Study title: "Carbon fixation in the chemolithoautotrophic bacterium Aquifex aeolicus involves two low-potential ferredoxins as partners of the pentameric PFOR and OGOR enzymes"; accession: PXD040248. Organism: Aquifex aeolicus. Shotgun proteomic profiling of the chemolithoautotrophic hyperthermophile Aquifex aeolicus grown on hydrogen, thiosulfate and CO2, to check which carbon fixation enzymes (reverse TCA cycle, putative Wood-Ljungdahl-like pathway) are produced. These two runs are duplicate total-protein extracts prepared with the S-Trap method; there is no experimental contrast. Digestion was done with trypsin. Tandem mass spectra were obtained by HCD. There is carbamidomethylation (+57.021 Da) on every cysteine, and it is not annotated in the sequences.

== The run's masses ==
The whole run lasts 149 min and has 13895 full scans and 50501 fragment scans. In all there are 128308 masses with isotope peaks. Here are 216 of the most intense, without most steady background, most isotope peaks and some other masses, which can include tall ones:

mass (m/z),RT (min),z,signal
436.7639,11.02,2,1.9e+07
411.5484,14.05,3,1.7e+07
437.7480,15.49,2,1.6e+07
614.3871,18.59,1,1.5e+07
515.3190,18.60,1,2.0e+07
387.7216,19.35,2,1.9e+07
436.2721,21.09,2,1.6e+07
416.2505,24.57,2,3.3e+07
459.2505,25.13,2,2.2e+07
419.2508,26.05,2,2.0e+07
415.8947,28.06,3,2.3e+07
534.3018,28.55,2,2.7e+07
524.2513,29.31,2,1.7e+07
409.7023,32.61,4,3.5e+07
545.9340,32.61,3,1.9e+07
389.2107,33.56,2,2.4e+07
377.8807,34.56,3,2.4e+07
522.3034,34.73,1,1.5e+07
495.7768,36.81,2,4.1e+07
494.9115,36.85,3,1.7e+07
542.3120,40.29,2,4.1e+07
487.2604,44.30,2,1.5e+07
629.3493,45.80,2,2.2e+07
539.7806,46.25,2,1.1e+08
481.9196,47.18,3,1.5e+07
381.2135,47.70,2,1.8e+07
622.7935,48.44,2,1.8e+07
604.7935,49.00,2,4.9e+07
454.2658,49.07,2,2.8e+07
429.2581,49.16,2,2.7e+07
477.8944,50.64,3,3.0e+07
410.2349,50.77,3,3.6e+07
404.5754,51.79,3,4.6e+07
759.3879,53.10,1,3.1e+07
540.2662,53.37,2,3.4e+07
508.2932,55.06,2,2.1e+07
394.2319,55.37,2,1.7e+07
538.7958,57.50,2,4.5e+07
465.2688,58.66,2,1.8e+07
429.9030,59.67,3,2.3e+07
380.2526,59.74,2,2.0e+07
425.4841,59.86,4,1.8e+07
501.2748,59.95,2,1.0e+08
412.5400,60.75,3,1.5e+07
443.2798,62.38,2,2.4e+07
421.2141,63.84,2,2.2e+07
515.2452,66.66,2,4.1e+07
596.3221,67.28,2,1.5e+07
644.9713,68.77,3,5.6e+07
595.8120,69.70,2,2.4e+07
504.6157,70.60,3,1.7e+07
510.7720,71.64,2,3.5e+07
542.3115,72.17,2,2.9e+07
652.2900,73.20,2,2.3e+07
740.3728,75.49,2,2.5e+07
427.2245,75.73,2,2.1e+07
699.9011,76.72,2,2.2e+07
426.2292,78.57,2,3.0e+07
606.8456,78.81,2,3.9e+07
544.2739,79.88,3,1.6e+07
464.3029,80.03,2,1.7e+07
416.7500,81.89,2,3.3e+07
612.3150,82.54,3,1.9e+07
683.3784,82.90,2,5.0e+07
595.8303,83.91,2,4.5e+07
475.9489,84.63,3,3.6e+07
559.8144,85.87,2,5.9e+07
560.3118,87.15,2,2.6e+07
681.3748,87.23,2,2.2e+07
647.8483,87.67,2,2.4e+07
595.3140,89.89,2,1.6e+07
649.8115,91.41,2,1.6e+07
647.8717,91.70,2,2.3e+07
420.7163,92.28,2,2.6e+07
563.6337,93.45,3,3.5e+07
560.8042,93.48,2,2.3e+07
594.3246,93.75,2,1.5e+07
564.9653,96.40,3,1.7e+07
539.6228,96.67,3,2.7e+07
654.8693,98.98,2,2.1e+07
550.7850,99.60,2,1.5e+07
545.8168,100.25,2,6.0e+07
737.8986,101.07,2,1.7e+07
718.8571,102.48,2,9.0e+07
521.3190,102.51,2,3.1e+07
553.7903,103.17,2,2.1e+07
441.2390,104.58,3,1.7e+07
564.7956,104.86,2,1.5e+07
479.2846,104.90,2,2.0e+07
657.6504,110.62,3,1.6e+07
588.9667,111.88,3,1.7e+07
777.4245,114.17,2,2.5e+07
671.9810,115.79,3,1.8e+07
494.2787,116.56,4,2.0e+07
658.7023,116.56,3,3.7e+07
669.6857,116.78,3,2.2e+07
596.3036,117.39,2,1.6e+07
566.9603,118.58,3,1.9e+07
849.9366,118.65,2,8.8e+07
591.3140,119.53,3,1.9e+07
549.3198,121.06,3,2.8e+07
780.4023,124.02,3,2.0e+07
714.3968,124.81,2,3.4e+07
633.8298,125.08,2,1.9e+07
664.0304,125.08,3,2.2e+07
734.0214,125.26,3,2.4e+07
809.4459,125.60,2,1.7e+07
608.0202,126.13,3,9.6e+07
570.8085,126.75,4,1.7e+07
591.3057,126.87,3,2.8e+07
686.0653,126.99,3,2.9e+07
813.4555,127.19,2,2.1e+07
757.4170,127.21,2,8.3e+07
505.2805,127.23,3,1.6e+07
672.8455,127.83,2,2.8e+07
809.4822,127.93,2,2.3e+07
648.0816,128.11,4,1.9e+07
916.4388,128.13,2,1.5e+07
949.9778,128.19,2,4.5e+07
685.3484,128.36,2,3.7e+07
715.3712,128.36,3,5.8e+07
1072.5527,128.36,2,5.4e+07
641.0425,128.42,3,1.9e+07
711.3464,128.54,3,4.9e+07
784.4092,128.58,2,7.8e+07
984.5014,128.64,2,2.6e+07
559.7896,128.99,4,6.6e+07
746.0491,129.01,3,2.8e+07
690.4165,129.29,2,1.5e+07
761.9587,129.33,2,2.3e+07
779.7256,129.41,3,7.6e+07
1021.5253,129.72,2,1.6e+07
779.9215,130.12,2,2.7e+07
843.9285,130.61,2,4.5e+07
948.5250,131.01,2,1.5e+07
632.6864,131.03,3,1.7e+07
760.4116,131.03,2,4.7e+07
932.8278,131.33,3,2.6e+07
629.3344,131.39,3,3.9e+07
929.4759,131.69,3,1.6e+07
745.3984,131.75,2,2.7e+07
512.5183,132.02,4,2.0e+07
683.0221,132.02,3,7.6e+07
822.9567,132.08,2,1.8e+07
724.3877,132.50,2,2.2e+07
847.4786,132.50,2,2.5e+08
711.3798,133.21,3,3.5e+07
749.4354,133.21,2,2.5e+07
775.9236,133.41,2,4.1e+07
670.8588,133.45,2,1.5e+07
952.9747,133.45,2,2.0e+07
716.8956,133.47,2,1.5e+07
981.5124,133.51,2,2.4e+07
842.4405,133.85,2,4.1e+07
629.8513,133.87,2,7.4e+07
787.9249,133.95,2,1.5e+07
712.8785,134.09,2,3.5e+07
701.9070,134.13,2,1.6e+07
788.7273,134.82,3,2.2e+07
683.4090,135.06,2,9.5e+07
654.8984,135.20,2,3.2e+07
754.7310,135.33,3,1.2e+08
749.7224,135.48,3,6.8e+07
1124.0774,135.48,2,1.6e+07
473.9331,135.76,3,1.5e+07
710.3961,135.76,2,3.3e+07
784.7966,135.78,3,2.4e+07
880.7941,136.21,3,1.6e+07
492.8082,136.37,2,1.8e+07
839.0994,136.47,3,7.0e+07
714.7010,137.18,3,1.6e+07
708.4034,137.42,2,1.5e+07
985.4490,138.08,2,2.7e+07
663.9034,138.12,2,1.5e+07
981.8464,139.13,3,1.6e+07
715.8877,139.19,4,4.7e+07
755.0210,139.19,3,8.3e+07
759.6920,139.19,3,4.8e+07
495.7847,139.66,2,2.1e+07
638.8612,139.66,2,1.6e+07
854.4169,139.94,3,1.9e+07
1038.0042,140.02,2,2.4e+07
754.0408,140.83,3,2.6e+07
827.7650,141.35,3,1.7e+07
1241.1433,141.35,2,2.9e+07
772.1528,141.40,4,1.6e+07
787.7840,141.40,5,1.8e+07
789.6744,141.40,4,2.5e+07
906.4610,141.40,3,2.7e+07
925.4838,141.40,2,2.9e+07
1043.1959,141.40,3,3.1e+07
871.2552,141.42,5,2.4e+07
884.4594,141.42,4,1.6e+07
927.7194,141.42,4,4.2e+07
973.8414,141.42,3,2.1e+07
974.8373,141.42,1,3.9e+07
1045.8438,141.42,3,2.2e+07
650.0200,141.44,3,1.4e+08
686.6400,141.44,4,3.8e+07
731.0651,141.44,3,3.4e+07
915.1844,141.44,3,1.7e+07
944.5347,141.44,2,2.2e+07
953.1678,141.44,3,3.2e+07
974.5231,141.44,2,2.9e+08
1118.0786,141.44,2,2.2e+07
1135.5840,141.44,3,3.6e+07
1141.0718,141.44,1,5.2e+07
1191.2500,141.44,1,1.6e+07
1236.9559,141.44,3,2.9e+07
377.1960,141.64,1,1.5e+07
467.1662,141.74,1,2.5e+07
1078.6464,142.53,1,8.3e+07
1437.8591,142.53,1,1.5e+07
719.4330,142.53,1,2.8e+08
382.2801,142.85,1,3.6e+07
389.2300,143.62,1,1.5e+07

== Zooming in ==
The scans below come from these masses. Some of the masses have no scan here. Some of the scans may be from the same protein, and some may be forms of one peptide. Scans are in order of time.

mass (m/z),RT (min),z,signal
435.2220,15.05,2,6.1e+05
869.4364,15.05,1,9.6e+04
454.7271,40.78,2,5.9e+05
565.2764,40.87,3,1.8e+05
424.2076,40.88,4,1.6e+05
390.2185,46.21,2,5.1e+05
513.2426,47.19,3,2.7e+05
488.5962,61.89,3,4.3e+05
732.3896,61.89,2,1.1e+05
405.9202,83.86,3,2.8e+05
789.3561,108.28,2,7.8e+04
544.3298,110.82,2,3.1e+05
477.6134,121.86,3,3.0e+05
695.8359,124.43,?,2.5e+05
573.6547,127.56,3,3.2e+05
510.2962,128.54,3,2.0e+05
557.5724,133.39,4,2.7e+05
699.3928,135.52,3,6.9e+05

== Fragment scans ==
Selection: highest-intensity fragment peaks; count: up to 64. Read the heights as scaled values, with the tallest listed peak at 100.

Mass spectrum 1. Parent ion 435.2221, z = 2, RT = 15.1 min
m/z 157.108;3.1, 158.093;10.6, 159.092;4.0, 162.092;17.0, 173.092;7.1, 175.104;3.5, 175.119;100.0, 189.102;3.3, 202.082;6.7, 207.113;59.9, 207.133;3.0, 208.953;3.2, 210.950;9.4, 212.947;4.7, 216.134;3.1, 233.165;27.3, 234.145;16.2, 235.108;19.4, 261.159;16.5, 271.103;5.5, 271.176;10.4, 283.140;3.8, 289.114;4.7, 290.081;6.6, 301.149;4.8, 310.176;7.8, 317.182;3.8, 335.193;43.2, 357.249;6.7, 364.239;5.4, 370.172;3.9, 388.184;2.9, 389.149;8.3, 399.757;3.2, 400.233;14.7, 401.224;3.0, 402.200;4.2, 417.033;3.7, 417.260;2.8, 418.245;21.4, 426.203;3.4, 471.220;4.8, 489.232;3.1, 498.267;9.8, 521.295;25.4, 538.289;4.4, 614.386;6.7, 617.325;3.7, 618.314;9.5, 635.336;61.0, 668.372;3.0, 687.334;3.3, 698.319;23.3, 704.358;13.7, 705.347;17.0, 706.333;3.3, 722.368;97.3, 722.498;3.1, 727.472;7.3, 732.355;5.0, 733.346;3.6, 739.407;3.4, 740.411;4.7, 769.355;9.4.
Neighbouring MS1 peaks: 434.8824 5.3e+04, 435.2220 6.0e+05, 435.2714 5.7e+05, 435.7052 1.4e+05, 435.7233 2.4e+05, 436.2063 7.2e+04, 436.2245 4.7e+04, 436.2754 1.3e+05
Ranking:
- FSNSVTSK	very strong
From: DNA ligase (ligA, O66880)
Peak labels:
m/z 157.108;3.1 ?, 158.093;10.6 ?, 159.092;4.0 ?, 162.092;17.0 ?, 173.092;7.1 ?, 175.104;3.5 ?, 175.119;100.0 ?, 189.102;3.3 ?, 202.082;6.7 SN internal, 207.113;59.9 a_2, 207.133;3.0 ?, 208.953;3.2 ?, 210.950;9.4 ?, 212.947;4.7 ?, 216.134;3.1 y_2-H2O, 233.165;27.3 ?, 234.145;16.2 y_2, 235.108;19.4 b_2, 261.159;16.5 ?, 271.103;5.5 SNS-H2O internal, 271.176;10.4 ?, 283.140;3.8 NSV-H2O internal, 289.114;4.7 SNS internal, 290.081;6.6 ?, 301.149;4.8 NSV internal, 310.176;7.8 ?, 317.182;3.8 y_3-H2O, 335.193;43.2 y_3, 357.249;6.7 ?, 364.239;5.4 ?, 370.172;3.9 ?, 388.184;2.9 SNSV internal, 389.149;8.3 ?, 399.757;3.2 ?, 400.233;14.7 ?, 401.224;3.0 ?, 402.200;4.2 NSVT internal, 417.033;3.7 ?, 417.260;2.8 ?, 418.245;21.4 ?, 426.203;3.4 ?, 471.220;4.8 ?, 489.232;3.1 ?, 498.267;9.8 ?, 521.295;25.4 y_5, 538.289;4.4 ?, 614.386;6.7 ?, 617.325;3.7 y_6-H2O, 618.314;9.5 y_6-NH3, 635.336;61.0 y_6, 668.372;3.0 ?, 687.334;3.3 ?, 698.319;23.3 ?, 704.358;13.7 y_7-H2O, 705.347;17.0 y_7-NH3, 706.333;3.3 ?, 722.368;97.3 y_7, 722.498;3.1 ?, 727.472;7.3 ?, 732.355;5.0 ?, 733.346;3.6 ?, 739.407;3.4 ?, 740.411;4.7 ?, 769.355;9.4 ?.

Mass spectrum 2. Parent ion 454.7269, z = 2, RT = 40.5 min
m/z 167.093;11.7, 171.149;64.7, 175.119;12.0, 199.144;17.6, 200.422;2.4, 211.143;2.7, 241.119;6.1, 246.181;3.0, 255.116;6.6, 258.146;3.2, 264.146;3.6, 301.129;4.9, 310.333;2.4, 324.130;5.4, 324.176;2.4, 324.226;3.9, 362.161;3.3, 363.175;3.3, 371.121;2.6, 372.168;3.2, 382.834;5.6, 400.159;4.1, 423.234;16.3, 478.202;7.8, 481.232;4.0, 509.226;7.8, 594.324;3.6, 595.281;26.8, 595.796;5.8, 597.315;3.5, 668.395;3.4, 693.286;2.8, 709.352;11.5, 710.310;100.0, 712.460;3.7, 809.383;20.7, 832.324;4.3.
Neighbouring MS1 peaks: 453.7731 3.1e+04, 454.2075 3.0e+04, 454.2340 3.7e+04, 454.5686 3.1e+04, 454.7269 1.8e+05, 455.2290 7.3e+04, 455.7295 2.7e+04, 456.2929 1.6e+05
Ranking:
- VVDGDTFR	very strong
From: Thermococcal nuclease homolog (nucI, O66926)
Peak labels:
m/z 167.093;11.7 ?, 171.149;64.7 a_2, 175.119;12.0 y_1, 199.144;17.6 b_2, 200.422;2.4 ?, 211.143;2.7 ?, 241.119;6.1 ?, 246.181;3.0 ?, 255.116;6.6 ?, 258.146;3.2 ?, 264.146;3.6 ?, 301.129;4.9 ?, 310.333;2.4 ?, 324.130;5.4 ?, 324.176;2.4 ?, 324.226;3.9 ?, 362.161;3.3 ?, 363.175;3.3 ?, 371.121;2.6 ?, 372.168;3.2 ?, 382.834;5.6 ?, 400.159;4.1 ?, 423.234;16.3 y_3, 478.202;7.8 ?, 481.232;4.0 ?, 509.226;7.8 ?, 594.324;3.6 ?, 595.281;26.8 y_5, 595.796;5.8 ?, 597.315;3.5 ?, 668.395;3.4 ?, 693.286;2.8 y_6-NH3, 709.352;11.5 ?, 710.310;100.0 y_6, 712.460;3.7 ?, 809.383;20.7 y_7, 832.324;4.3 ?.

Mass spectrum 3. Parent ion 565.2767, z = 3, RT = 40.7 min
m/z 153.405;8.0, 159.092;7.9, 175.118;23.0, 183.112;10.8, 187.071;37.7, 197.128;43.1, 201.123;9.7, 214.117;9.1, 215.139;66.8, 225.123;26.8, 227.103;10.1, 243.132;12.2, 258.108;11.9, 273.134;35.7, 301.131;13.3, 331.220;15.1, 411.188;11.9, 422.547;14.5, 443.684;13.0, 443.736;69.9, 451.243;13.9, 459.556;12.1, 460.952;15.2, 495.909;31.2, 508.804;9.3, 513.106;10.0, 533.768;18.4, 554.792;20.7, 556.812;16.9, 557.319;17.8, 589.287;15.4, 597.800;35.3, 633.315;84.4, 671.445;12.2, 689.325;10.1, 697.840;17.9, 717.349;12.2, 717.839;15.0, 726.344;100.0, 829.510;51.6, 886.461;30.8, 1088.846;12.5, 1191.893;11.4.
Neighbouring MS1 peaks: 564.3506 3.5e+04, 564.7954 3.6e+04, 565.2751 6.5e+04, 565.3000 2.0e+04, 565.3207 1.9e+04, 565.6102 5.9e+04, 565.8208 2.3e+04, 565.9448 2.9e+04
Ranking:
- ELGEAQEEAYKDRR	very strong
From: Thermococcal nuclease homolog (nucI, O66926)
Peak labels:
m/z 153.405;8.0 ?, 159.092;7.9 ?, 175.118;23.0 y_1, 183.112;10.8 ?, 187.071;37.7 GE internal, 197.128;43.1 ?, 201.123;9.7 ?, 214.117;9.1 ?, 215.139;66.8 a_2, 225.123;26.8 b_2-H2O, 227.103;10.1 ?, 243.132;12.2 b_2, 258.108;11.9 QE internal, 273.134;35.7 ?, 301.131;13.3 ?, 331.220;15.1 y_2, 411.188;11.9 b_4-H2O, 422.547;14.5 ?, 443.684;13.0 ?, 443.736;69.9 ?, 451.243;13.9 ?, 459.556;12.1 ?, 460.952;15.2 ?, 495.909;31.2 ?, 508.804;9.3 ?, 513.106;10.0 ?, 533.768;18.4 y_8 2+, 554.792;20.7 ?, 556.812;16.9 ?, 557.319;17.8 y_4-NH3, 589.287;15.4 y_9-NH3 2+, 597.800;35.3 y_9 2+, 633.315;84.4 y_10 2+, 671.445;12.2 ?, 689.325;10.1 y_11-NH3 2+, 697.840;17.9 y_11 2+, 717.349;12.2 y_12-H2O 2+, 717.839;15.0 y_12-NH3 2+, 726.344;100.0 y_12 2+, 829.510;51.6 ?, 886.461;30.8 ?, 1088.846;12.5 ?, 1191.893;11.4 ?.

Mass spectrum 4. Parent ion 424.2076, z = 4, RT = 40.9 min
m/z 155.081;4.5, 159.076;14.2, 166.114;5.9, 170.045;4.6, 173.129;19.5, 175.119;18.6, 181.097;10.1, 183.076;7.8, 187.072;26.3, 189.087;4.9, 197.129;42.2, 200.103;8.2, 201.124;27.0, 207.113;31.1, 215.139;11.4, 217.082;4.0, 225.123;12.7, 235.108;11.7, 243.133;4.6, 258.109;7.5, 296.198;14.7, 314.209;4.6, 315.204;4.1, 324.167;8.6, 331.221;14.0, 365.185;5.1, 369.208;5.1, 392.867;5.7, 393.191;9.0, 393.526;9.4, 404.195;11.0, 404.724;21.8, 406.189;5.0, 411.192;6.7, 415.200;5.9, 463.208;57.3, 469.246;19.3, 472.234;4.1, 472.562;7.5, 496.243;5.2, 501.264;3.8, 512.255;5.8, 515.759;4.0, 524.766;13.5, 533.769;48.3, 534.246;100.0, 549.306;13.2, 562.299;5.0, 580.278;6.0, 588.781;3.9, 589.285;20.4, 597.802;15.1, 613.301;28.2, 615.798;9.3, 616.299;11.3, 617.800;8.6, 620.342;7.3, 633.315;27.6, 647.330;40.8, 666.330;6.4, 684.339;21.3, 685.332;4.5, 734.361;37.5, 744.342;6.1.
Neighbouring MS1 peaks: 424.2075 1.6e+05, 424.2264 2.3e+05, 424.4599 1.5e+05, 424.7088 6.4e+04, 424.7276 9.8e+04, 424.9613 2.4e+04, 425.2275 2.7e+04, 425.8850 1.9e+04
Same neutral mass as scan 3, in a different charge state and at about the same time. Shared peaks include that scan's b_2, y_1, y_2, y_8 2+, y_9 2+ and y_10 2+.
Ranking:
- ELGEAQEEAYKDRR	very strong
From: Thermococcal nuclease homolog (nucI, O66926)
Peak labels:
m/z 155.081;4.5 ?, 159.076;14.2 ?, 166.114;5.9 y_2 2+, 170.045;4.6 ?, 173.129;19.5 ?, 175.119;18.6 y_1, 181.097;10.1 ?, 183.076;7.8 ?, 187.072;26.3 ?, 189.087;4.9 ?, 197.129;42.2 ?, 200.103;8.2 ?, 201.124;27.0 ?, 207.113;31.1 ?, 215.139;11.4 a_2, 217.082;4.0 ?, 225.123;12.7 b_2-H2O, 235.108;11.7 ?, 243.133;4.6 b_2, 258.109;7.5 GEA internal, 296.198;14.7 ?, 314.209;4.6 ?, 315.204;4.1 ?, 324.167;8.6 ?, 331.221;14.0 y_2, 365.185;5.1 ?, 369.208;5.1 y_5 2+, 392.867;5.7 ?, 393.191;9.0 ?, 393.526;9.4 ?, 404.195;11.0 ?, 404.724;21.8 y_6 2+, 406.189;5.0 ?, 411.192;6.7 b_4-H2O, 415.200;5.9 ?, 463.208;57.3 ?, 469.246;19.3 y_7 2+, 472.234;4.1 ?, 472.562;7.5 ?, 496.243;5.2 ?, 501.264;3.8 ?, 512.255;5.8 ?, 515.759;4.0 ?, 524.766;13.5 y_8-H2O 2+, 533.769;48.3 y_8 2+, 534.246;100.0 ?, 549.306;13.2 ?, 562.299;5.0 ?, 580.278;6.0 ?, 588.781;3.9 ?, 589.285;20.4 y_9-NH3 2+, 597.802;15.1 y_9 2+, 613.301;28.2 ?, 615.798;9.3 ?, 616.299;11.3 ?, 617.800;8.6 ?, 620.342;7.3 ?, 633.315;27.6 y_10 2+, 647.330;40.8 ?, 666.330;6.4 ?, 684.339;21.3 ?, 685.332;4.5 ?, 734.361;37.5 ?, 744.342;6.1 ?.
Probable co-eluting peptide: LSIAGACR/2 at m/z 424.23, with b_2 201.124, b_3 314.209, y_3 406.189, y_4 463.208, y_5 534.246, y_6 647.330, y_7 734.361

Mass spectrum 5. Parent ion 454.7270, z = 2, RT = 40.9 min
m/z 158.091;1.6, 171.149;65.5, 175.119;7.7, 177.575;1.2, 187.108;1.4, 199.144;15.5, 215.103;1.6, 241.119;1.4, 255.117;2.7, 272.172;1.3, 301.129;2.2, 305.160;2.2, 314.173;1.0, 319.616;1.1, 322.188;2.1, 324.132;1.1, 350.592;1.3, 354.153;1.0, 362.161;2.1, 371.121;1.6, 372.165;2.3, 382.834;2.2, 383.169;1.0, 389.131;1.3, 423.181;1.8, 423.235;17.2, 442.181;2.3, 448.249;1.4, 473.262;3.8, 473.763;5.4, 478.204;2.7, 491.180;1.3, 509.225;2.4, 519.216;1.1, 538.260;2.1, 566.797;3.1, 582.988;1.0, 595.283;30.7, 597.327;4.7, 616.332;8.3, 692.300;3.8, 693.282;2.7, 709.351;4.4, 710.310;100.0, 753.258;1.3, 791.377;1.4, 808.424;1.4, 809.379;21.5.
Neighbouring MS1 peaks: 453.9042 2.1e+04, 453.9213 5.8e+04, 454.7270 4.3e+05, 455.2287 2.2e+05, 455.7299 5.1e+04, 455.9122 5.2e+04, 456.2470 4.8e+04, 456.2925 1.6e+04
The same precursor as scan 2 and at about the same time. Shared peaks include scan 2's b_2, y_1, y_3, y_5, y_6 and y_7.
Ranking:
- VVDGDTFR	very strong
From: Thermococcal nuclease homolog (nucI, O66926)
Peak labels:
m/z 158.091;1.6 y_1-NH3, 171.149;65.5 a_2, 175.119;7.7 y_1, 177.575;1.2 ?, 187.108;1.4 VD-CO internal, 199.144;15.5 b_2, 215.103;1.6 VD internal, 241.119;1.4 ?, 255.117;2.7 ?, 272.172;1.3 ?, 301.129;2.2 ?, 305.160;2.2 y_2-NH3, 314.173;1.0 b_3, 319.616;1.1 ?, 322.188;2.1 y_2, 324.132;1.1 ?, 350.592;1.3 ?, 354.153;1.0 ?, 362.161;2.1 ?, 371.121;1.6 ?, 372.165;2.3 ?, 382.834;2.2 ?, 383.169;1.0 ?, 389.131;1.3 DGDT internal, 423.181;1.8 ?, 423.235;17.2 y_3, 442.181;2.3 ?, 448.249;1.4 ?, 473.262;3.8 ?, 473.763;5.4 ?, 478.204;2.7 ?, 491.180;1.3 ?, 509.225;2.4 ?, 519.216;1.1 ?, 538.260;2.1 y_4, 566.797;3.1 ?, 582.988;1.0 ?, 595.283;30.7 y_5, 597.327;4.7 ?, 616.332;8.3 ?, 692.300;3.8 y_6-H2O, 693.282;2.7 y_6-NH3, 709.351;4.4 ?, 710.310;100.0 y_6, 753.258;1.3 ?, 791.377;1.4 ?, 808.424;1.4 ?, 809.379;21.5 y_7.

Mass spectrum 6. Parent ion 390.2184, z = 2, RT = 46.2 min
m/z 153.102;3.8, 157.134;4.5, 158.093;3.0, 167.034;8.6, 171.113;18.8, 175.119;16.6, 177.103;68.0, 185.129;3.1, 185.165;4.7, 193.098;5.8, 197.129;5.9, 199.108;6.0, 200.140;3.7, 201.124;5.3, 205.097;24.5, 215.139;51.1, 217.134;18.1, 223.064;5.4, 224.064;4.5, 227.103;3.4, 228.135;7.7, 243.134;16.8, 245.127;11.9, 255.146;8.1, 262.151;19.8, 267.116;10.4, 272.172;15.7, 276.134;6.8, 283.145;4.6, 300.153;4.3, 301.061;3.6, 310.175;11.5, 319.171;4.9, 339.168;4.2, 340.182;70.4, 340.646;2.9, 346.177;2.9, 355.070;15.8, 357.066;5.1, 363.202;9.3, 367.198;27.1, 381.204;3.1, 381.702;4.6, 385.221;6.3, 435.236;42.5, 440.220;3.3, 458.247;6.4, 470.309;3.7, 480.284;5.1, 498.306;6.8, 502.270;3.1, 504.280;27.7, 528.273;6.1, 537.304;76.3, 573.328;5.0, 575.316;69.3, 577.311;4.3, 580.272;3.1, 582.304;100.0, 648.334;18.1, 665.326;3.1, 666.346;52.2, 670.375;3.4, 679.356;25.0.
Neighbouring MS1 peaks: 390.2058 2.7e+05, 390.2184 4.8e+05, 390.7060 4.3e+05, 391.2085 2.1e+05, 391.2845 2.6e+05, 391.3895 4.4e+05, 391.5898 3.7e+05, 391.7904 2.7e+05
Ranking:
- LEGIGYK	moderate
- LEGLGYK	very weak
From: DNA ligase (ligA, O66880) (or a close relative)
Peak labels, assuming the first:
m/z 153.102;3.8 ?, 157.134;4.5 ?, 158.093;3.0 ?, 167.034;8.6 ?, 171.113;18.8 ?, 175.119;16.6 ?, 177.103;68.0 ?, 185.129;3.1 ?, 185.165;4.7 ?, 193.098;5.8 ?, 197.129;5.9 ?, 199.108;6.0 ?, 200.140;3.7 ?, 201.124;5.3 ?, 205.097;24.5 ?, 215.139;51.1 a_2, 217.134;18.1 ?, 223.064;5.4 ?, 224.064;4.5 ?, 227.103;3.4 ?, 228.135;7.7 GIG internal, 243.134;16.8 b_2, 245.127;11.9 ?, 255.146;8.1 ?, 262.151;19.8 ?, 267.116;10.4 ?, 272.172;15.7 ?, 276.134;6.8 ?, 283.145;4.6 ?, 300.153;4.3 b_3, 301.061;3.6 ?, 310.175;11.5 y_2, 319.171;4.9 ?, 339.168;4.2 ?, 340.182;70.4 ?, 340.646;2.9 ?, 346.177;2.9 ?, 355.070;15.8 ?, 357.066;5.1 ?, 363.202;9.3 ?, 367.198;27.1 y_3, 381.204;3.1 ?, 381.702;4.6 prec-NH3 2+, 385.221;6.3 ?, 435.236;42.5 ?, 440.220;3.3 ?, 458.247;6.4 ?, 470.309;3.7 ?, 480.284;5.1 y_4, 498.306;6.8 ?, 502.270;3.1 ?, 504.280;27.7 ?, 528.273;6.1 ?, 537.304;76.3 y_5, 573.328;5.0 ?, 575.316;69.3 ?, 577.311;4.3 ?, 580.272;3.1 ?, 582.304;100.0 ?, 648.334;18.1 y_6-H2O, 665.326;3.1 ?, 666.346;52.2 y_6, 670.375;3.4 ?, 679.356;25.0 ?.

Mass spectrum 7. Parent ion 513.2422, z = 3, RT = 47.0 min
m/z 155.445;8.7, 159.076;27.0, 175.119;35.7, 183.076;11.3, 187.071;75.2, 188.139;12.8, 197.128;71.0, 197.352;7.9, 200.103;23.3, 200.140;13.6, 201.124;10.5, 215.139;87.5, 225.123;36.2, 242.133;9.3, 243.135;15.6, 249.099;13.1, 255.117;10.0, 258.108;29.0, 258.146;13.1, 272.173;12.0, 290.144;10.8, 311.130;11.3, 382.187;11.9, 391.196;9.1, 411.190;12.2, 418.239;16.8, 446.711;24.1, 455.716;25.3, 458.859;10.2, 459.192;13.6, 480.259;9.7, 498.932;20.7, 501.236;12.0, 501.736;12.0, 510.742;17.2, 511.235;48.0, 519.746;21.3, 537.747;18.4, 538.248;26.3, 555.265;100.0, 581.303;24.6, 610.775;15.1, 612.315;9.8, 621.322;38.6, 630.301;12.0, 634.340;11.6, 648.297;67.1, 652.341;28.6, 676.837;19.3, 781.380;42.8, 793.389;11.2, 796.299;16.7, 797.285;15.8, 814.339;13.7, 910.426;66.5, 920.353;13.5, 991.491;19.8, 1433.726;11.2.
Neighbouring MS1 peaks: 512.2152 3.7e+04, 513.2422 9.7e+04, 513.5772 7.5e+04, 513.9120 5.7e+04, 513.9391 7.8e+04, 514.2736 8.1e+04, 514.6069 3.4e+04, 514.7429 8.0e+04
Against scan 4, this peptide measures about 156.10 Da lighter. Recurring here: scan 4's b_2 and y_1. Shifted by that mass, divided by the ion's charge: that scan's y_7 2+ to 391.196 (y_6 2+ here), y_8 2+ to 455.716 (y_7 2+ here), y_9 2+ to 519.746 (y_8 2+ here), y_10 2+ to 555.265 (y_9 2+ here).
Ranking:
- ELGEAQEEAYKDR	very strong
From: Thermococcal nuclease homolog (nucI, O66926)
Peak labels:
m/z 155.445;8.7 ?, 159.076;27.0 GE-CO internal, 175.119;35.7 y_1, 183.076;11.3 ?, 187.071;75.2 GE internal, 188.139;12.8 ?, 197.128;71.0 ?, 197.352;7.9 ?, 200.103;23.3 AQ internal, 200.140;13.6 ?, 201.124;10.5 ?, 215.139;87.5 a_2, 225.123;36.2 b_2-H2O, 242.133;9.3 ?, 243.135;15.6 b_2, 249.099;13.1 ?, 255.117;10.0 ?, 258.108;29.0 QE internal, 258.146;13.1 ?, 272.173;12.0 ?, 290.144;10.8 y_2, 311.130;11.3 ?, 382.187;11.9 y_6-H2O 2+, 391.196;9.1 y_6 2+, 411.190;12.2 b_4-H2O, 418.239;16.8 y_3, 446.711;24.1 y_7-H2O 2+, 455.716;25.3 y_7 2+, 458.859;10.2 ?, 459.192;13.6 ?, 480.259;9.7 ?, 498.932;20.7 ?, 501.236;12.0 ?, 501.736;12.0 ?, 510.742;17.2 y_8-H2O 2+, 511.235;48.0 y_8-NH3 2+, 519.746;21.3 y_8 2+, 537.747;18.4 ?, 538.248;26.3 ?, 555.265;100.0 y_9 2+, 581.303;24.6 y_4, 610.775;15.1 y_10-H2O 2+, 612.315;9.8 ?, 621.322;38.6 ?, 630.301;12.0 ?, 634.340;11.6 ?, 648.297;67.1 y_11 2+, 652.341;28.6 y_5, 676.837;19.3 ?, 781.380;42.8 y_6, 793.389;11.2 ?, 796.299;16.7 ?, 797.285;15.8 ?, 814.339;13.7 ?, 910.426;66.5 y_7, 920.353;13.5 ?, 991.491;19.8 ?, 1433.726;11.2 ?.

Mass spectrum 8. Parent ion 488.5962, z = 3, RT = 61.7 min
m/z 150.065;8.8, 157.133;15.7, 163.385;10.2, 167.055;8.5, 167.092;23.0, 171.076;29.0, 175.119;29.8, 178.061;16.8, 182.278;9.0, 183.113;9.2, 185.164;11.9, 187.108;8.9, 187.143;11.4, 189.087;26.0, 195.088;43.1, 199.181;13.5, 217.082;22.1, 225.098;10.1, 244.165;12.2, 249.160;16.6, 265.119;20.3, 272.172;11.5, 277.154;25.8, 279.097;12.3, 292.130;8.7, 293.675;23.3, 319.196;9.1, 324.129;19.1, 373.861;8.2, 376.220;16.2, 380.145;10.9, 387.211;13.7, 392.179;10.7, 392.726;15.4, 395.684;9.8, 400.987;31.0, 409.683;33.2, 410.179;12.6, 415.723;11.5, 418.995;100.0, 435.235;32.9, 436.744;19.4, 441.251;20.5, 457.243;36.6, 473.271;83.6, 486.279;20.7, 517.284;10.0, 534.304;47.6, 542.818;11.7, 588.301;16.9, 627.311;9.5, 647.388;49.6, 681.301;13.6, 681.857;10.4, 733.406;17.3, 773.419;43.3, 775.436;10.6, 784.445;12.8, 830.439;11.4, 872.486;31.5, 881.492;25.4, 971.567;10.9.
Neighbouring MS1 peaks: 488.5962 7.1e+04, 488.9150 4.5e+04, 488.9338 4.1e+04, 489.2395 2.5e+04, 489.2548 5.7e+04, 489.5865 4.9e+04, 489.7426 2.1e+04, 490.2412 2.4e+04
Ranking:
- TDYLVVGKDPGATK	very strong
From: DNA ligase (ligA, O66880)
Peak labels:
m/z 150.065;8.8 ?, 157.133;15.7 ?, 163.385;10.2 ?, 167.055;8.5 ?, 167.092;23.0 ?, 171.076;29.0 ?, 175.119;29.8 ?, 178.061;16.8 ?, 182.278;9.0 ?, 183.113;9.2 ?, 185.164;11.9 ?, 187.108;8.9 ?, 187.143;11.4 ?, 189.087;26.0 a_2, 195.088;43.1 ?, 199.181;13.5 ?, 217.082;22.1 b_2, 225.098;10.1 ?, 244.165;12.2 ?, 249.160;16.6 ?, 265.119;20.3 ?, 272.172;11.5 ?, 277.154;25.8 ?, 279.097;12.3 ?, 292.130;8.7 ?, 293.675;23.3 ?, 319.196;9.1 y_3, 324.129;19.1 ?, 373.861;8.2 ?, 376.220;16.2 y_4, 380.145;10.9 b_3, 387.211;13.7 y_8 2+, 392.179;10.7 DYL internal, 392.726;15.4 ?, 395.684;9.8 ?, 400.987;31.0 ?, 409.683;33.2 ?, 410.179;12.6 ?, 415.723;11.5 ?, 418.995;100.0 ?, 435.235;32.9 ?, 436.744;19.4 y_9 2+, 441.251;20.5 ?, 457.243;36.6 ?, 473.271;83.6 y_5, 486.279;20.7 y_10 2+, 517.284;10.0 ?, 534.304;47.6 y_11-NH3 2+, 542.818;11.7 y_11 2+, 588.301;16.9 y_6, 627.311;9.5 ?, 647.388;49.6 ?, 681.301;13.6 ?, 681.857;10.4 y_13 2+, 733.406;17.3 ?, 773.419;43.3 y_8, 775.436;10.6 ?, 784.445;12.8 ?, 830.439;11.4 ?, 872.486;31.5 y_9, 881.492;25.4 ?, 971.567;10.9 y_10.
Probable co-eluting peptide: GHEYPPHLVPYR/3 at m/z 488.92, with y_1 175.119, b_2 195.088, b_3 324.129, y_3 435.235, y_5 647.388, b_6 681.301, y_6 784.445

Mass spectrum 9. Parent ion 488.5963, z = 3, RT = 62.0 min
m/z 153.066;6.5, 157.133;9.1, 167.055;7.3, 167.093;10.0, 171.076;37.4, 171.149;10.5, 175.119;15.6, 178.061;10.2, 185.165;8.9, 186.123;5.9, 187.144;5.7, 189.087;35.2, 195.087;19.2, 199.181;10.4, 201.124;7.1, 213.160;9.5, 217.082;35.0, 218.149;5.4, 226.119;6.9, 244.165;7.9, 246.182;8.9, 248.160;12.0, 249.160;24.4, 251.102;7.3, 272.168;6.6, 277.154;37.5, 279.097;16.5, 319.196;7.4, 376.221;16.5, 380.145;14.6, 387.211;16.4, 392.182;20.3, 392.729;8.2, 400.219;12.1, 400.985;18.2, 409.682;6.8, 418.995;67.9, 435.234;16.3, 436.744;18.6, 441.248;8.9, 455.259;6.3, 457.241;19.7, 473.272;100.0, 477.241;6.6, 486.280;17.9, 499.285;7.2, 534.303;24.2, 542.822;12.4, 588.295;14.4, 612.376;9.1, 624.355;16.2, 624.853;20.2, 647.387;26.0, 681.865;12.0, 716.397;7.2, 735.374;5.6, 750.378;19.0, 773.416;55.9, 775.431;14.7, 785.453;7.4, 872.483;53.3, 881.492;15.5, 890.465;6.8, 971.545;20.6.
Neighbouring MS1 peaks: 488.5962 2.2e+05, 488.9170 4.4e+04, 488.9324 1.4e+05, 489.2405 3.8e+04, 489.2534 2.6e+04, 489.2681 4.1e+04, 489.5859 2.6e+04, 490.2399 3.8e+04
Same precursor as scan 8 and at about the same time. The peaks in common include that scan's y_8, y_8 2+, y_9, y_9 2+, y_10, y_10 2+, y_11 2+ and y_13 2+.
Ranking:
- TDYLVVGKDPGATK	very strong
From: DNA ligase (ligA, O66880)
Peak labels:
m/z 153.066;6.5 ?, 157.133;9.1 ?, 167.055;7.3 ?, 167.093;10.0 ?, 171.076;37.4 ?, 171.149;10.5 ?, 175.119;15.6 ?, 178.061;10.2 ?, 185.165;8.9 LV-CO internal, 186.123;5.9 GK internal, 187.144;5.7 ?, 189.087;35.2 a_2, 195.087;19.2 ?, 199.181;10.4 ?, 201.124;7.1 ?, 213.160;9.5 LV internal, 217.082;35.0 b_2, 218.149;5.4 ?, 226.119;6.9 PGA internal, 244.165;7.9 ?, 246.182;8.9 ?, 248.160;12.0 y_2, 249.160;24.4 YL-CO internal, 251.102;7.3 DY-CO internal, 272.168;6.6 ?, 277.154;37.5 YL internal, 279.097;16.5 DY internal, 319.196;7.4 y_3, 376.221;16.5 y_4, 380.145;14.6 b_3, 387.211;16.4 y_8 2+, 392.182;20.3 DYL internal, 392.729;8.2 ?, 400.219;12.1 VGKD internal, 400.985;18.2 ?, 409.682;6.8 ?, 418.995;67.9 ?, 435.234;16.3 ?, 436.744;18.6 y_9 2+, 441.248;8.9 ?, 455.259;6.3 y_5-H2O, 457.241;19.7 ?, 473.272;100.0 y_5, 477.241;6.6 ?, 486.280;17.9 y_10 2+, 499.285;7.2 ?, 534.303;24.2 y_11-NH3 2+, 542.822;12.4 y_11 2+, 588.295;14.4 y_6, 612.376;9.1 ?, 624.355;16.2 y_12 2+, 624.853;20.2 y_12 2+ iso1, 647.387;26.0 ?, 681.865;12.0 y_13 2+, 716.397;7.2 y_7, 735.374;5.6 ?, 750.378;19.0 ?, 773.416;55.9 y_8, 775.431;14.7 ?, 785.453;7.4 ?, 872.483;53.3 y_9, 881.492;15.5 ?, 890.465;6.8 ?, 971.545;20.6 y_10.

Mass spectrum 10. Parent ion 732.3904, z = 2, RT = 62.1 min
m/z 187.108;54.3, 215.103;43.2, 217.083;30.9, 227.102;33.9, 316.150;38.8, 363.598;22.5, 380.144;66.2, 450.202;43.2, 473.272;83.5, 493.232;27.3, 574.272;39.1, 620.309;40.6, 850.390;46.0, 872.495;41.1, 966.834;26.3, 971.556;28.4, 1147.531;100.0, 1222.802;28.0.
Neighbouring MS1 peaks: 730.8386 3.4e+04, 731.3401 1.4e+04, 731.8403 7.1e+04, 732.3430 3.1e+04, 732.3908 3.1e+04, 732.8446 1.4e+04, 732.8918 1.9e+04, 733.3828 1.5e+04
Same neutral mass as scan 8, in a different charge state and at about the same time. The peaks in common include scan 8's b_2, b_3, y_5, y_9 and y_10.
Ranking:
- TDYLVVGKDPGATK	strong
From: DNA ligase (ligA, O66880)
Peak labels:
m/z 187.108;54.3 ?, 215.103;43.2 ?, 217.083;30.9 b_2, 227.102;33.9 ?, 316.150;38.8 ?, 363.598;22.5 ?, 380.144;66.2 b_3, 450.202;43.2 ?, 473.272;83.5 y_5, 493.232;27.3 b_4, 574.272;39.1 ?, 620.309;40.6 ?, 850.390;46.0 ?, 872.495;41.1 y_9, 966.834;26.3 ?, 971.556;28.4 y_10, 1147.531;100.0 ?, 1222.802;28.0 ?.

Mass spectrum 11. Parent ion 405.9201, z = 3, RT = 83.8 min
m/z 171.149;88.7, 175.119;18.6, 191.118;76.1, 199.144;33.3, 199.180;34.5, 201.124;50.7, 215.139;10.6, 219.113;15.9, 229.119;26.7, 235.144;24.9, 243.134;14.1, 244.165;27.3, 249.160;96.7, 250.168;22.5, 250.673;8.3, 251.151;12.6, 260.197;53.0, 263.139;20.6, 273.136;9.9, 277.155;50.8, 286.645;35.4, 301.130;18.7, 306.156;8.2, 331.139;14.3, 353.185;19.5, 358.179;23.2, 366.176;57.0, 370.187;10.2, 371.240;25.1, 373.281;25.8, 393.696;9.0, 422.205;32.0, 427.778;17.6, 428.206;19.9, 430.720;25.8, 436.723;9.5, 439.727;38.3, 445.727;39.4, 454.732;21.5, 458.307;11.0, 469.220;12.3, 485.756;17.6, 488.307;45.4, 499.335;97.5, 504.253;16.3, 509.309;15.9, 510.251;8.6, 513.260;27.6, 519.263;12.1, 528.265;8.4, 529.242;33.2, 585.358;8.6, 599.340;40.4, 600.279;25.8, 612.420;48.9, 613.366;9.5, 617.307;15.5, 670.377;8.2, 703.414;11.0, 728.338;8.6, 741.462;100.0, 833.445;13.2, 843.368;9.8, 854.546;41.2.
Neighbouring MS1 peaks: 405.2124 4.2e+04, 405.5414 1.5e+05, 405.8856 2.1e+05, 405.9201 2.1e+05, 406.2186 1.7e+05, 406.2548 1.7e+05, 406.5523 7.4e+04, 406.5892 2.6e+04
Ranking:
- VVYLELPVRK	very strong
From: Thermococcal nuclease homolog (nucI, O66926)
Peak labels:
m/z 171.149;88.7 a_2, 175.119;18.6 ?, 191.118;76.1 ?, 199.144;33.3 b_2, 199.180;34.5 ?, 201.124;50.7 ?, 215.139;10.6 ?, 219.113;15.9 ?, 229.119;26.7 ?, 235.144;24.9 ?, 243.134;14.1 ?, 244.165;27.3 ?, 249.160;96.7 ?, 250.168;22.5 ?, 250.673;8.3 ?, 251.151;12.6 ?, 260.197;53.0 ?, 263.139;20.6 ?, 273.136;9.9 ?, 277.155;50.8 ?, 286.645;35.4 ?, 301.130;18.7 ?, 306.156;8.2 ?, 331.139;14.3 ?, 353.185;19.5 ?, 358.179;23.2 ?, 366.176;57.0 ?, 370.187;10.2 ?, 371.240;25.1 ?, 373.281;25.8 ?, 393.696;9.0 ?, 422.205;32.0 ?, 427.778;17.6 y_7 2+, 428.206;19.9 ?, 430.720;25.8 ?, 436.723;9.5 ?, 439.727;38.3 ?, 445.727;39.4 ?, 454.732;21.5 ?, 458.307;11.0 ?, 469.220;12.3 ?, 485.756;17.6 ?, 488.307;45.4 ?, 499.335;97.5 y_4, 504.253;16.3 ?, 509.309;15.9 y_8 2+, 510.251;8.6 ?, 513.260;27.6 ?, 519.263;12.1 ?, 528.265;8.4 ?, 529.242;33.2 ?, 585.358;8.6 ?, 599.340;40.4 ?, 600.279;25.8 ?, 612.420;48.9 y_5, 613.366;9.5 ?, 617.307;15.5 ?, 670.377;8.2 ?, 703.414;11.0 ?, 728.338;8.6 ?, 741.462;100.0 y_6, 833.445;13.2 ?, 843.368;9.8 ?, 854.546;41.2 y_7.
Probable co-eluting peptide: DLHYAQDLIK/3 at m/z 405.88, with b_2 229.119, y_2 260.197, b_3 366.176, y_3 373.281, y_4 488.307, b_4 529.242, b_5 600.279, b_6 728.338, b_7 843.368

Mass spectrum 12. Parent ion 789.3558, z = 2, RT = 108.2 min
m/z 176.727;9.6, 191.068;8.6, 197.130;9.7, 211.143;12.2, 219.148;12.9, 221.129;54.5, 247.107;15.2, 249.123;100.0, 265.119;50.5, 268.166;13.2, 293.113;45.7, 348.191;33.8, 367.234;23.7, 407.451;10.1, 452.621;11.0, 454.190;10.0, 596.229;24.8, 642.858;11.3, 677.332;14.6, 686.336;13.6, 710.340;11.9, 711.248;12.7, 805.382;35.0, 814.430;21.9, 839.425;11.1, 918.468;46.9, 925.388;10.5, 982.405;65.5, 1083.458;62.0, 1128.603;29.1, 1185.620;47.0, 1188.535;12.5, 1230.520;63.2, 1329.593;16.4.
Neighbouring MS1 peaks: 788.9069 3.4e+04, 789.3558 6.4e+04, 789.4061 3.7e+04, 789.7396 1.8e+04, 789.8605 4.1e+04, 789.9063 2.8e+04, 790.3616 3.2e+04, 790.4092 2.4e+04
Ranking:
- TFVFTGTLDCCSR(me)	moderate
- TFVFTGTLD(me)CCSR	very weak
From: DNA ligase (ligA, O66880)
Peak labels, assuming the first:
m/z 176.727;9.6 ?, 191.068;8.6 ?, 197.130;9.7 ?, 211.143;12.2 ?, 219.148;12.9 ?, 221.129;54.5 a_2, 247.107;15.2 ?, 249.123;100.0 b_2, 265.119;50.5 ?, 268.166;13.2 ?, 293.113;45.7 ?, 348.191;33.8 b_3, 367.234;23.7 ?, 407.451;10.1 ?, 452.621;11.0 ?, 454.190;10.0 y_7-H2O 2+, 596.229;24.8 y_4, 642.858;11.3 ?, 677.332;14.6 ?, 686.336;13.6 ?, 710.340;11.9 ?, 711.248;12.7 y_5, 805.382;35.0 ?, 814.430;21.9 ?, 839.425;11.1 ?, 918.468;46.9 ?, 925.388;10.5 y_7, 982.405;65.5 y_8, 1083.458;62.0 y_9, 1128.603;29.1 ?, 1185.620;47.0 ?, 1188.535;12.5 ?, 1230.520;63.2 y_10, 1329.593;16.4 y_11.

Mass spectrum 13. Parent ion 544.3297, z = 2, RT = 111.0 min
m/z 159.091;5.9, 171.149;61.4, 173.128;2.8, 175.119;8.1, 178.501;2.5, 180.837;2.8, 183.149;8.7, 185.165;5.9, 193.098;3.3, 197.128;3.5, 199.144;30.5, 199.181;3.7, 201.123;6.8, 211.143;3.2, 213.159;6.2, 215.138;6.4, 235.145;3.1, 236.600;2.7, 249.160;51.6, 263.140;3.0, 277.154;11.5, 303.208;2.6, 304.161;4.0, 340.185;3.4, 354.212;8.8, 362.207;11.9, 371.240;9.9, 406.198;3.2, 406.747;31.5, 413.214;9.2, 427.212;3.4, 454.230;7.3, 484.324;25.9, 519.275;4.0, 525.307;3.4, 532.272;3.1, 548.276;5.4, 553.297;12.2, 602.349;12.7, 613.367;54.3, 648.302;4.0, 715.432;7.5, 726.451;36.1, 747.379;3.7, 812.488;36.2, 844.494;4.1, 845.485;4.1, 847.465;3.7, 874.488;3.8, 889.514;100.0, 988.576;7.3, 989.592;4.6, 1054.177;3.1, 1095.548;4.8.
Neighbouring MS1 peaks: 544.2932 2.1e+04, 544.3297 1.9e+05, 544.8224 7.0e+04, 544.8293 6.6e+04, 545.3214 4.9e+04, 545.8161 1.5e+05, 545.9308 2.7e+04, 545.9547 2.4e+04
Relative to scan 11, this peptide measures about 128.09 Da lighter. The peaks in common include scan 11's b_2. Shifted by that mass: that scan's y_4 to 371.240 (y_3 here), y_5 to 484.324 (y_4 here), y_6 to 613.367 (y_5 here), y_7 to 726.451 (y_6 here).
Ranking:
- VVYLELPVR	very strong
From: Thermococcal nuclease homolog (nucI, O66926)
Peak labels:
m/z 159.091;5.9 ?, 171.149;61.4 a_2, 173.128;2.8 ?, 175.119;8.1 y_1, 178.501;2.5 ?, 180.837;2.8 ?, 183.149;8.7 LP-CO internal, 185.165;5.9 ?, 193.098;3.3 ?, 197.128;3.5 PV internal, 199.144;30.5 b_2, 199.181;3.7 ?, 201.123;6.8 ?, 211.143;3.2 LP internal, 213.159;6.2 ?, 215.138;6.4 ?, 235.145;3.1 VY-CO internal, 236.600;2.7 ?, 249.160;51.6 YL-CO internal, 263.140;3.0 VY internal, 277.154;11.5 YL internal, 303.208;2.6 ?, 304.161;4.0 ?, 340.185;3.4 ELP internal, 354.212;8.8 y_3-NH3, 362.207;11.9 b_3, 371.240;9.9 y_3, 406.198;3.2 YLE internal, 406.747;31.5 ?, 413.214;9.2 ?, 427.212;3.4 ?, 454.230;7.3 ?, 484.324;25.9 y_4, 519.275;4.0 ?, 525.307;3.4 ?, 532.272;3.1 ?, 548.276;5.4 ?, 553.297;12.2 ?, 602.349;12.7 ?, 613.367;54.3 y_5, 648.302;4.0 ?, 715.432;7.5 ?, 726.451;36.1 y_6, 747.379;3.7 ?, 812.488;36.2 ?, 844.494;4.1 ?, 845.485;4.1 ?, 847.465;3.7 ?, 874.488;3.8 ?, 889.514;100.0 y_7, 988.576;7.3 y_8, 989.592;4.6 ?, 1054.177;3.1 ?, 1095.548;4.8 ?.

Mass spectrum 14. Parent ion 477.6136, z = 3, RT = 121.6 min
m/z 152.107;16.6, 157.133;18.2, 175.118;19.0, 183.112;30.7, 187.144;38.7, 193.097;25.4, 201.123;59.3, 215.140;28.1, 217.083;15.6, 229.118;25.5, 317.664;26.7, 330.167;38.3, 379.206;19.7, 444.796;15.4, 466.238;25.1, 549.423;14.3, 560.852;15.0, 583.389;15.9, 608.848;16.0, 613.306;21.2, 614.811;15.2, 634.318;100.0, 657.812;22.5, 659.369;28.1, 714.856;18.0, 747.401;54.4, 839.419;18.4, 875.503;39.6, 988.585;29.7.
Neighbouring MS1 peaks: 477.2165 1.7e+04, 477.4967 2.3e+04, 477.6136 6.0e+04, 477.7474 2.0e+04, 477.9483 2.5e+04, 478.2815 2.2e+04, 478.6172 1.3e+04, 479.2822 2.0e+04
Ranking:
- LTDILKLPGFGEK	very strong
From: DNA ligase (ligA, O66880)
Peak labels:
m/z 152.107;16.6 ?, 157.133;18.2 ?, 175.118;19.0 ?, 183.112;30.7 ?, 187.144;38.7 a_2, 193.097;25.4 ?, 201.123;59.3 DI-CO internal, 215.140;28.1 b_2, 217.083;15.6 TD internal, 229.118;25.5 DI internal, 317.664;26.7 y_6 2+, 330.167;38.3 b_3, 379.206;19.7 ?, 444.796;15.4 ?, 466.238;25.1 ?, 549.423;14.3 ?, 560.852;15.0 ?, 583.389;15.9 ?, 608.848;16.0 y_11 2+, 613.306;21.2 ?, 614.811;15.2 ?, 634.318;100.0 y_6, 657.812;22.5 ?, 659.369;28.1 y_12 2+, 714.856;18.0 ?, 747.401;54.4 y_7, 839.419;18.4 ?, 875.503;39.6 y_8, 988.585;29.7 y_9.

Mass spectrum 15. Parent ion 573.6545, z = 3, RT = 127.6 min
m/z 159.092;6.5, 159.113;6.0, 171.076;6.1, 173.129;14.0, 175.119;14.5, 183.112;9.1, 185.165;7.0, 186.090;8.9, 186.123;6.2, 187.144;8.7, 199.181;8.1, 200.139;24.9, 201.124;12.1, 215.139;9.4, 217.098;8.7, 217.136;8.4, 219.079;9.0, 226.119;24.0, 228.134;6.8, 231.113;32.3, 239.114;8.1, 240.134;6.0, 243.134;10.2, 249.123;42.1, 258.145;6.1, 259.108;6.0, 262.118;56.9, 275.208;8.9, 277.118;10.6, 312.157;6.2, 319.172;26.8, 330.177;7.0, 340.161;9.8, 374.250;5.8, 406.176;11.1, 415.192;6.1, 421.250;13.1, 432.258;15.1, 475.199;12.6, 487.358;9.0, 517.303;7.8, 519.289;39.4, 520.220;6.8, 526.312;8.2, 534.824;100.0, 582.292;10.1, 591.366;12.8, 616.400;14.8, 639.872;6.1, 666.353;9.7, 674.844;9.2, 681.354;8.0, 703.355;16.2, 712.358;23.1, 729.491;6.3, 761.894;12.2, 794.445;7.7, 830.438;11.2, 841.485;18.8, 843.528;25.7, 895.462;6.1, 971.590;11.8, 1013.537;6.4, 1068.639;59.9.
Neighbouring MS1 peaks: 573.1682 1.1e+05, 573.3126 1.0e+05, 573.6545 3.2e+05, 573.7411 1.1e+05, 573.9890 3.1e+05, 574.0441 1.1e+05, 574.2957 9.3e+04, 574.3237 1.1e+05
Ranking:
- EFFNIPQNLEVLKK	very strong
From: DNA ligase (ligA, O66880)
Peak labels:
m/z 159.092;6.5 ?, 159.113;6.0 ?, 171.076;6.1 ?, 173.129;14.0 ?, 175.119;14.5 ?, 183.112;9.1 ?, 185.165;7.0 ?, 186.090;8.9 ?, 186.123;6.2 ?, 187.144;8.7 ?, 199.181;8.1 ?, 200.139;24.9 ?, 201.124;12.1 ?, 215.139;9.4 ?, 217.098;8.7 ?, 217.136;8.4 ?, 219.079;9.0 ?, 226.119;24.0 ?, 228.134;6.8 ?, 231.113;32.3 ?, 239.114;8.1 ?, 240.134;6.0 ?, 243.134;10.2 ?, 249.123;42.1 a_2, 258.145;6.1 ?, 259.108;6.0 b_2-H2O, 262.118;56.9 ?, 275.208;8.9 y_2, 277.118;10.6 b_2, 312.157;6.2 ?, 319.172;26.8 ?, 330.177;7.0 ?, 340.161;9.8 PQN internal, 374.250;5.8 ?, 406.176;11.1 b_3-H2O, 415.192;6.1 ?, 421.250;13.1 ?, 432.258;15.1 ?, 475.199;12.6 ?, 487.358;9.0 y_4, 517.303;7.8 ?, 519.289;39.4 ?, 520.220;6.8 b_4-H2O, 526.312;8.2 y_9-NH3 2+, 534.824;100.0 y_9 2+, 582.292;10.1 PQNLE internal, 591.366;12.8 y_10 2+, 616.400;14.8 y_5, 639.872;6.1 y_11-NH3 2+, 666.353;9.7 ?, 674.844;9.2 ?, 681.354;8.0 PQNLEV internal, 703.355;16.2 ?, 712.358;23.1 ?, 729.491;6.3 y_6, 761.894;12.2 ?, 794.445;7.7 ?, 830.438;11.2 ?, 841.485;18.8 ?, 843.528;25.7 y_7, 895.462;6.1 ?, 971.590;11.8 y_8, 1013.537;6.4 ?, 1068.639;59.9 y_9.

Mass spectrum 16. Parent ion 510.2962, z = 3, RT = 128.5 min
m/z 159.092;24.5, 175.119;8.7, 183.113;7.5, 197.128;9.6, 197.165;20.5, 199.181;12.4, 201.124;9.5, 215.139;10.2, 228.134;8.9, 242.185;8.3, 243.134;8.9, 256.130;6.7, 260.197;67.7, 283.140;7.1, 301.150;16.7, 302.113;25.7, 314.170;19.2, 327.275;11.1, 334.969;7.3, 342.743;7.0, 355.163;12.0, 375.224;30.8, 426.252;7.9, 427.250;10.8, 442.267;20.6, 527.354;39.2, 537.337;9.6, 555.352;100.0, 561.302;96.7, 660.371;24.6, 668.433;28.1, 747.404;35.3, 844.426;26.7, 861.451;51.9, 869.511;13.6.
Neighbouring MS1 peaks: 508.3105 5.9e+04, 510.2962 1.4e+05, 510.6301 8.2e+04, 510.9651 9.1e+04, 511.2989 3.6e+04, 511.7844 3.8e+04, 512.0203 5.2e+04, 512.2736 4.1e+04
Ranking:
- KIAEIINSVWDLK	very strong
From: DNA ligase (ligA, O66880)
Peak labels:
m/z 159.092;24.5 imm. W, 175.119;8.7 ?, 183.113;7.5 ?, 197.128;9.6 ?, 197.165;20.5 ?, 199.181;12.4 ?, 201.124;9.5 ?, 215.139;10.2 EI-CO internal, 228.134;8.9 IN internal, 242.185;8.3 b_2, 243.134;8.9 EI internal, 256.130;6.7 ?, 260.197;67.7 y_2, 283.140;7.1 NSV-H2O internal, 301.150;16.7 NSV internal, 302.113;25.7 WD internal, 314.170;19.2 IAE internal, 327.275;11.1 ?, 334.969;7.3 ?, 342.743;7.0 ?, 355.163;12.0 ?, 375.224;30.8 y_3, 426.252;7.9 b_8-H2O 2+, 427.250;10.8 ?, 442.267;20.6 b_4, 527.354;39.2 a_5, 537.337;9.6 b_5-H2O, 555.352;100.0 b_5, 561.302;96.7 y_4, 660.371;24.6 y_5, 668.433;28.1 b_6, 747.404;35.3 y_6, 844.426;26.7 y_7-NH3, 861.451;51.9 y_7, 869.511;13.6 b_8.

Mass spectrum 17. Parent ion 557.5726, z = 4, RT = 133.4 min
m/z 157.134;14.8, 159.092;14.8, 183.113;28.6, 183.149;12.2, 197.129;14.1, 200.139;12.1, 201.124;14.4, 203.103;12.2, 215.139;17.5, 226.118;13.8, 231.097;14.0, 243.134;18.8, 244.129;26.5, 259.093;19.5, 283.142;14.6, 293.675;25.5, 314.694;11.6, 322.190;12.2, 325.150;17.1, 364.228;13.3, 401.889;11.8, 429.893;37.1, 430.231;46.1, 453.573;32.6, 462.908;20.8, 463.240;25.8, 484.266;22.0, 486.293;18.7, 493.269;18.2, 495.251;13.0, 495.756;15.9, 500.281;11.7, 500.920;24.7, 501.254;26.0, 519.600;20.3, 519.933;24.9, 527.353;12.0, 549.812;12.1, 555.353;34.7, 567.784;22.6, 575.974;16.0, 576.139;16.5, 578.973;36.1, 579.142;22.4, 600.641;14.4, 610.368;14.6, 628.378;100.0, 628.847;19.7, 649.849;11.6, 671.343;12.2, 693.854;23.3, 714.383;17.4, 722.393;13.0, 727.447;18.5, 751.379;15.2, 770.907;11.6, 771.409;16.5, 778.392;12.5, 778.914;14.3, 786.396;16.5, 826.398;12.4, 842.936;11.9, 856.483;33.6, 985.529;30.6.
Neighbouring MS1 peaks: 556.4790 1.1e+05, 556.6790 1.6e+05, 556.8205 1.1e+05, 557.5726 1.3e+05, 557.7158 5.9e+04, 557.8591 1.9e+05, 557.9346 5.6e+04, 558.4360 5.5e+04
Ranking: no reliable match

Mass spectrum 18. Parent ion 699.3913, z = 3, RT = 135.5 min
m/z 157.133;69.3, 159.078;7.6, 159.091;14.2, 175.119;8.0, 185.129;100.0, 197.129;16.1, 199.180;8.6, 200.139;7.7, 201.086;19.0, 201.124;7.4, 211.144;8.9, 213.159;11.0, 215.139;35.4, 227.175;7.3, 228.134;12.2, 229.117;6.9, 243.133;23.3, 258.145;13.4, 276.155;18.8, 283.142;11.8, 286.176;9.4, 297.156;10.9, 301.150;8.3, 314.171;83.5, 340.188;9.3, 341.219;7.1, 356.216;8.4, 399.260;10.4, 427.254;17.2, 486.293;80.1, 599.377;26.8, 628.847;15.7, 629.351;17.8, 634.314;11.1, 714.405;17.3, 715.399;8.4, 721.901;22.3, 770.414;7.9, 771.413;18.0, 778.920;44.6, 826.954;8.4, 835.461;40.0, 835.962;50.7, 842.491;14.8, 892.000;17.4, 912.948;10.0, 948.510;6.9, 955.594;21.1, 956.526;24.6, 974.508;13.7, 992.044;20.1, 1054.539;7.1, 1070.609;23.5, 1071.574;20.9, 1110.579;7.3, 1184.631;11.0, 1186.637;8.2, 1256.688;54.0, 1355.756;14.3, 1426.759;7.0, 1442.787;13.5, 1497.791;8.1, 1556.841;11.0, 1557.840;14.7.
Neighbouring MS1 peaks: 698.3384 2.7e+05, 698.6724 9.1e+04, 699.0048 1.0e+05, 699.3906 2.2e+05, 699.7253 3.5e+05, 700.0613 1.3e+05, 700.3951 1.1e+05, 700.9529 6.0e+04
Ranking:
- IAEIINSVWDLKDIPLEK	very strong
From: DNA ligase (ligA, O66880)
Peak labels:
m/z 157.133;69.3 a_2, 159.078;7.6 ?, 159.091;14.2 imm. W, 175.119;8.0 ?, 185.129;100.0 b_2, 197.129;16.1 ?, 199.180;8.6 II-CO internal, 200.139;7.7 IN-CO internal, 201.086;19.0 AE internal, 201.124;7.4 DL-CO internal, 211.144;8.9 IP internal, 213.159;11.0 ?, 215.139;35.4 EI-CO internal, 227.175;7.3 II internal, 228.134;12.2 IN internal, 229.117;6.9 DL internal, 243.133;23.3 EI internal, 258.145;13.4 y_2-H2O, 276.155;18.8 y_2, 283.142;11.8 NSV-H2O internal, 286.176;9.4 a_3, 297.156;10.9 ?, 301.150;8.3 NSV internal, 314.171;83.5 b_3, 340.188;9.3 PLE internal, 341.219;7.1 IIN internal, 356.216;8.4 EII internal, 399.260;10.4 a_4, 427.254;17.2 b_4, 486.293;80.1 y_4, 599.377;26.8 y_5, 628.847;15.7 y_10 2+, 629.351;17.8 y_10 2+ iso1, 634.314;11.1 ?, 714.405;17.3 y_6, 715.399;8.4 ?, 721.901;22.3 y_12 2+, 770.414;7.9 y_13-NH3 2+, 771.413;18.0 ?, 778.920;44.6 y_13 2+, 826.954;8.4 y_14-NH3 2+, 835.461;40.0 y_14 2+, 835.962;50.7 y_14 2+ iso1, 842.491;14.8 y_7, 892.000;17.4 y_15 2+, 912.948;10.0 ?, 948.510;6.9 ?, 955.594;21.1 ?, 956.526;24.6 y_16 2+, 974.508;13.7 ?, 992.044;20.1 y_17 2+, 1054.539;7.1 ?, 1070.609;23.5 y_9, 1071.574;20.9 ?, 1110.579;7.3 ?, 1184.631;11.0 ?, 1186.637;8.2 ?, 1256.688;54.0 y_10, 1355.756;14.3 y_11, 1426.759;7.0 ?, 1442.787;13.5 y_12, 1497.791;8.1 b_13, 1556.841;11.0 y_13, 1557.840;14.7 y_13 iso1.

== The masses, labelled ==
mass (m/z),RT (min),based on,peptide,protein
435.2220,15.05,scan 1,FSNSVTSK,ligA
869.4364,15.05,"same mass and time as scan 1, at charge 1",FSNSVTSK,ligA
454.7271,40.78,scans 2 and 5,VVDGDTFR,nucI
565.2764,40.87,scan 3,ELGEAQEEAYKDRR,nucI
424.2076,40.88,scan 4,ELGEAQEEAYKDRR,nucI
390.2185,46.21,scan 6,LEGIGYK (I or L uncertain),ligA (or a close relative)
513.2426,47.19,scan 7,ELGEAQEEAYKDR,nucI
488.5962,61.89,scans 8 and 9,TDYLVVGKDPGATK,ligA
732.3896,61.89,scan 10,TDYLVVGKDPGATK,ligA
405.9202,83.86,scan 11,VVYLELPVRK,nucI
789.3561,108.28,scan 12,TFVFTGTLDCCSR(me) (site uncertain),ligA
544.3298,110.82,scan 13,VVYLELPVR,nucI
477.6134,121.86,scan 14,LTDILKLPGFGEK,ligA
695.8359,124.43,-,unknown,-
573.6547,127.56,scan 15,EFFNIPQNLEVLKK,ligA
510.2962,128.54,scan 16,KIAEIINSVWDLK,ligA
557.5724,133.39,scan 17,unknown,-
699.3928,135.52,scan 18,IAEIINSVWDLKDIPLEK,ligA

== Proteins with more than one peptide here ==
- Scans 1, 6, 8, 9, 10, 12, 14, 15, 16 and 18: 8 peptides of DNA ligase (ligA, O66880). These scans cover residues 508-520, 556-574, 578-584, 591-604, 628-640 and 654-675 of its 720 residues. 1 of the peptides could also come from a close relative.
- Scans 2, 3, 4, 5, 7, 11 and 13: 5 peptides of Thermococcal nuclease homolog (nucI, O66926). These scans cover residues 28-35, 96-105 and 150-163 of its 172 residues.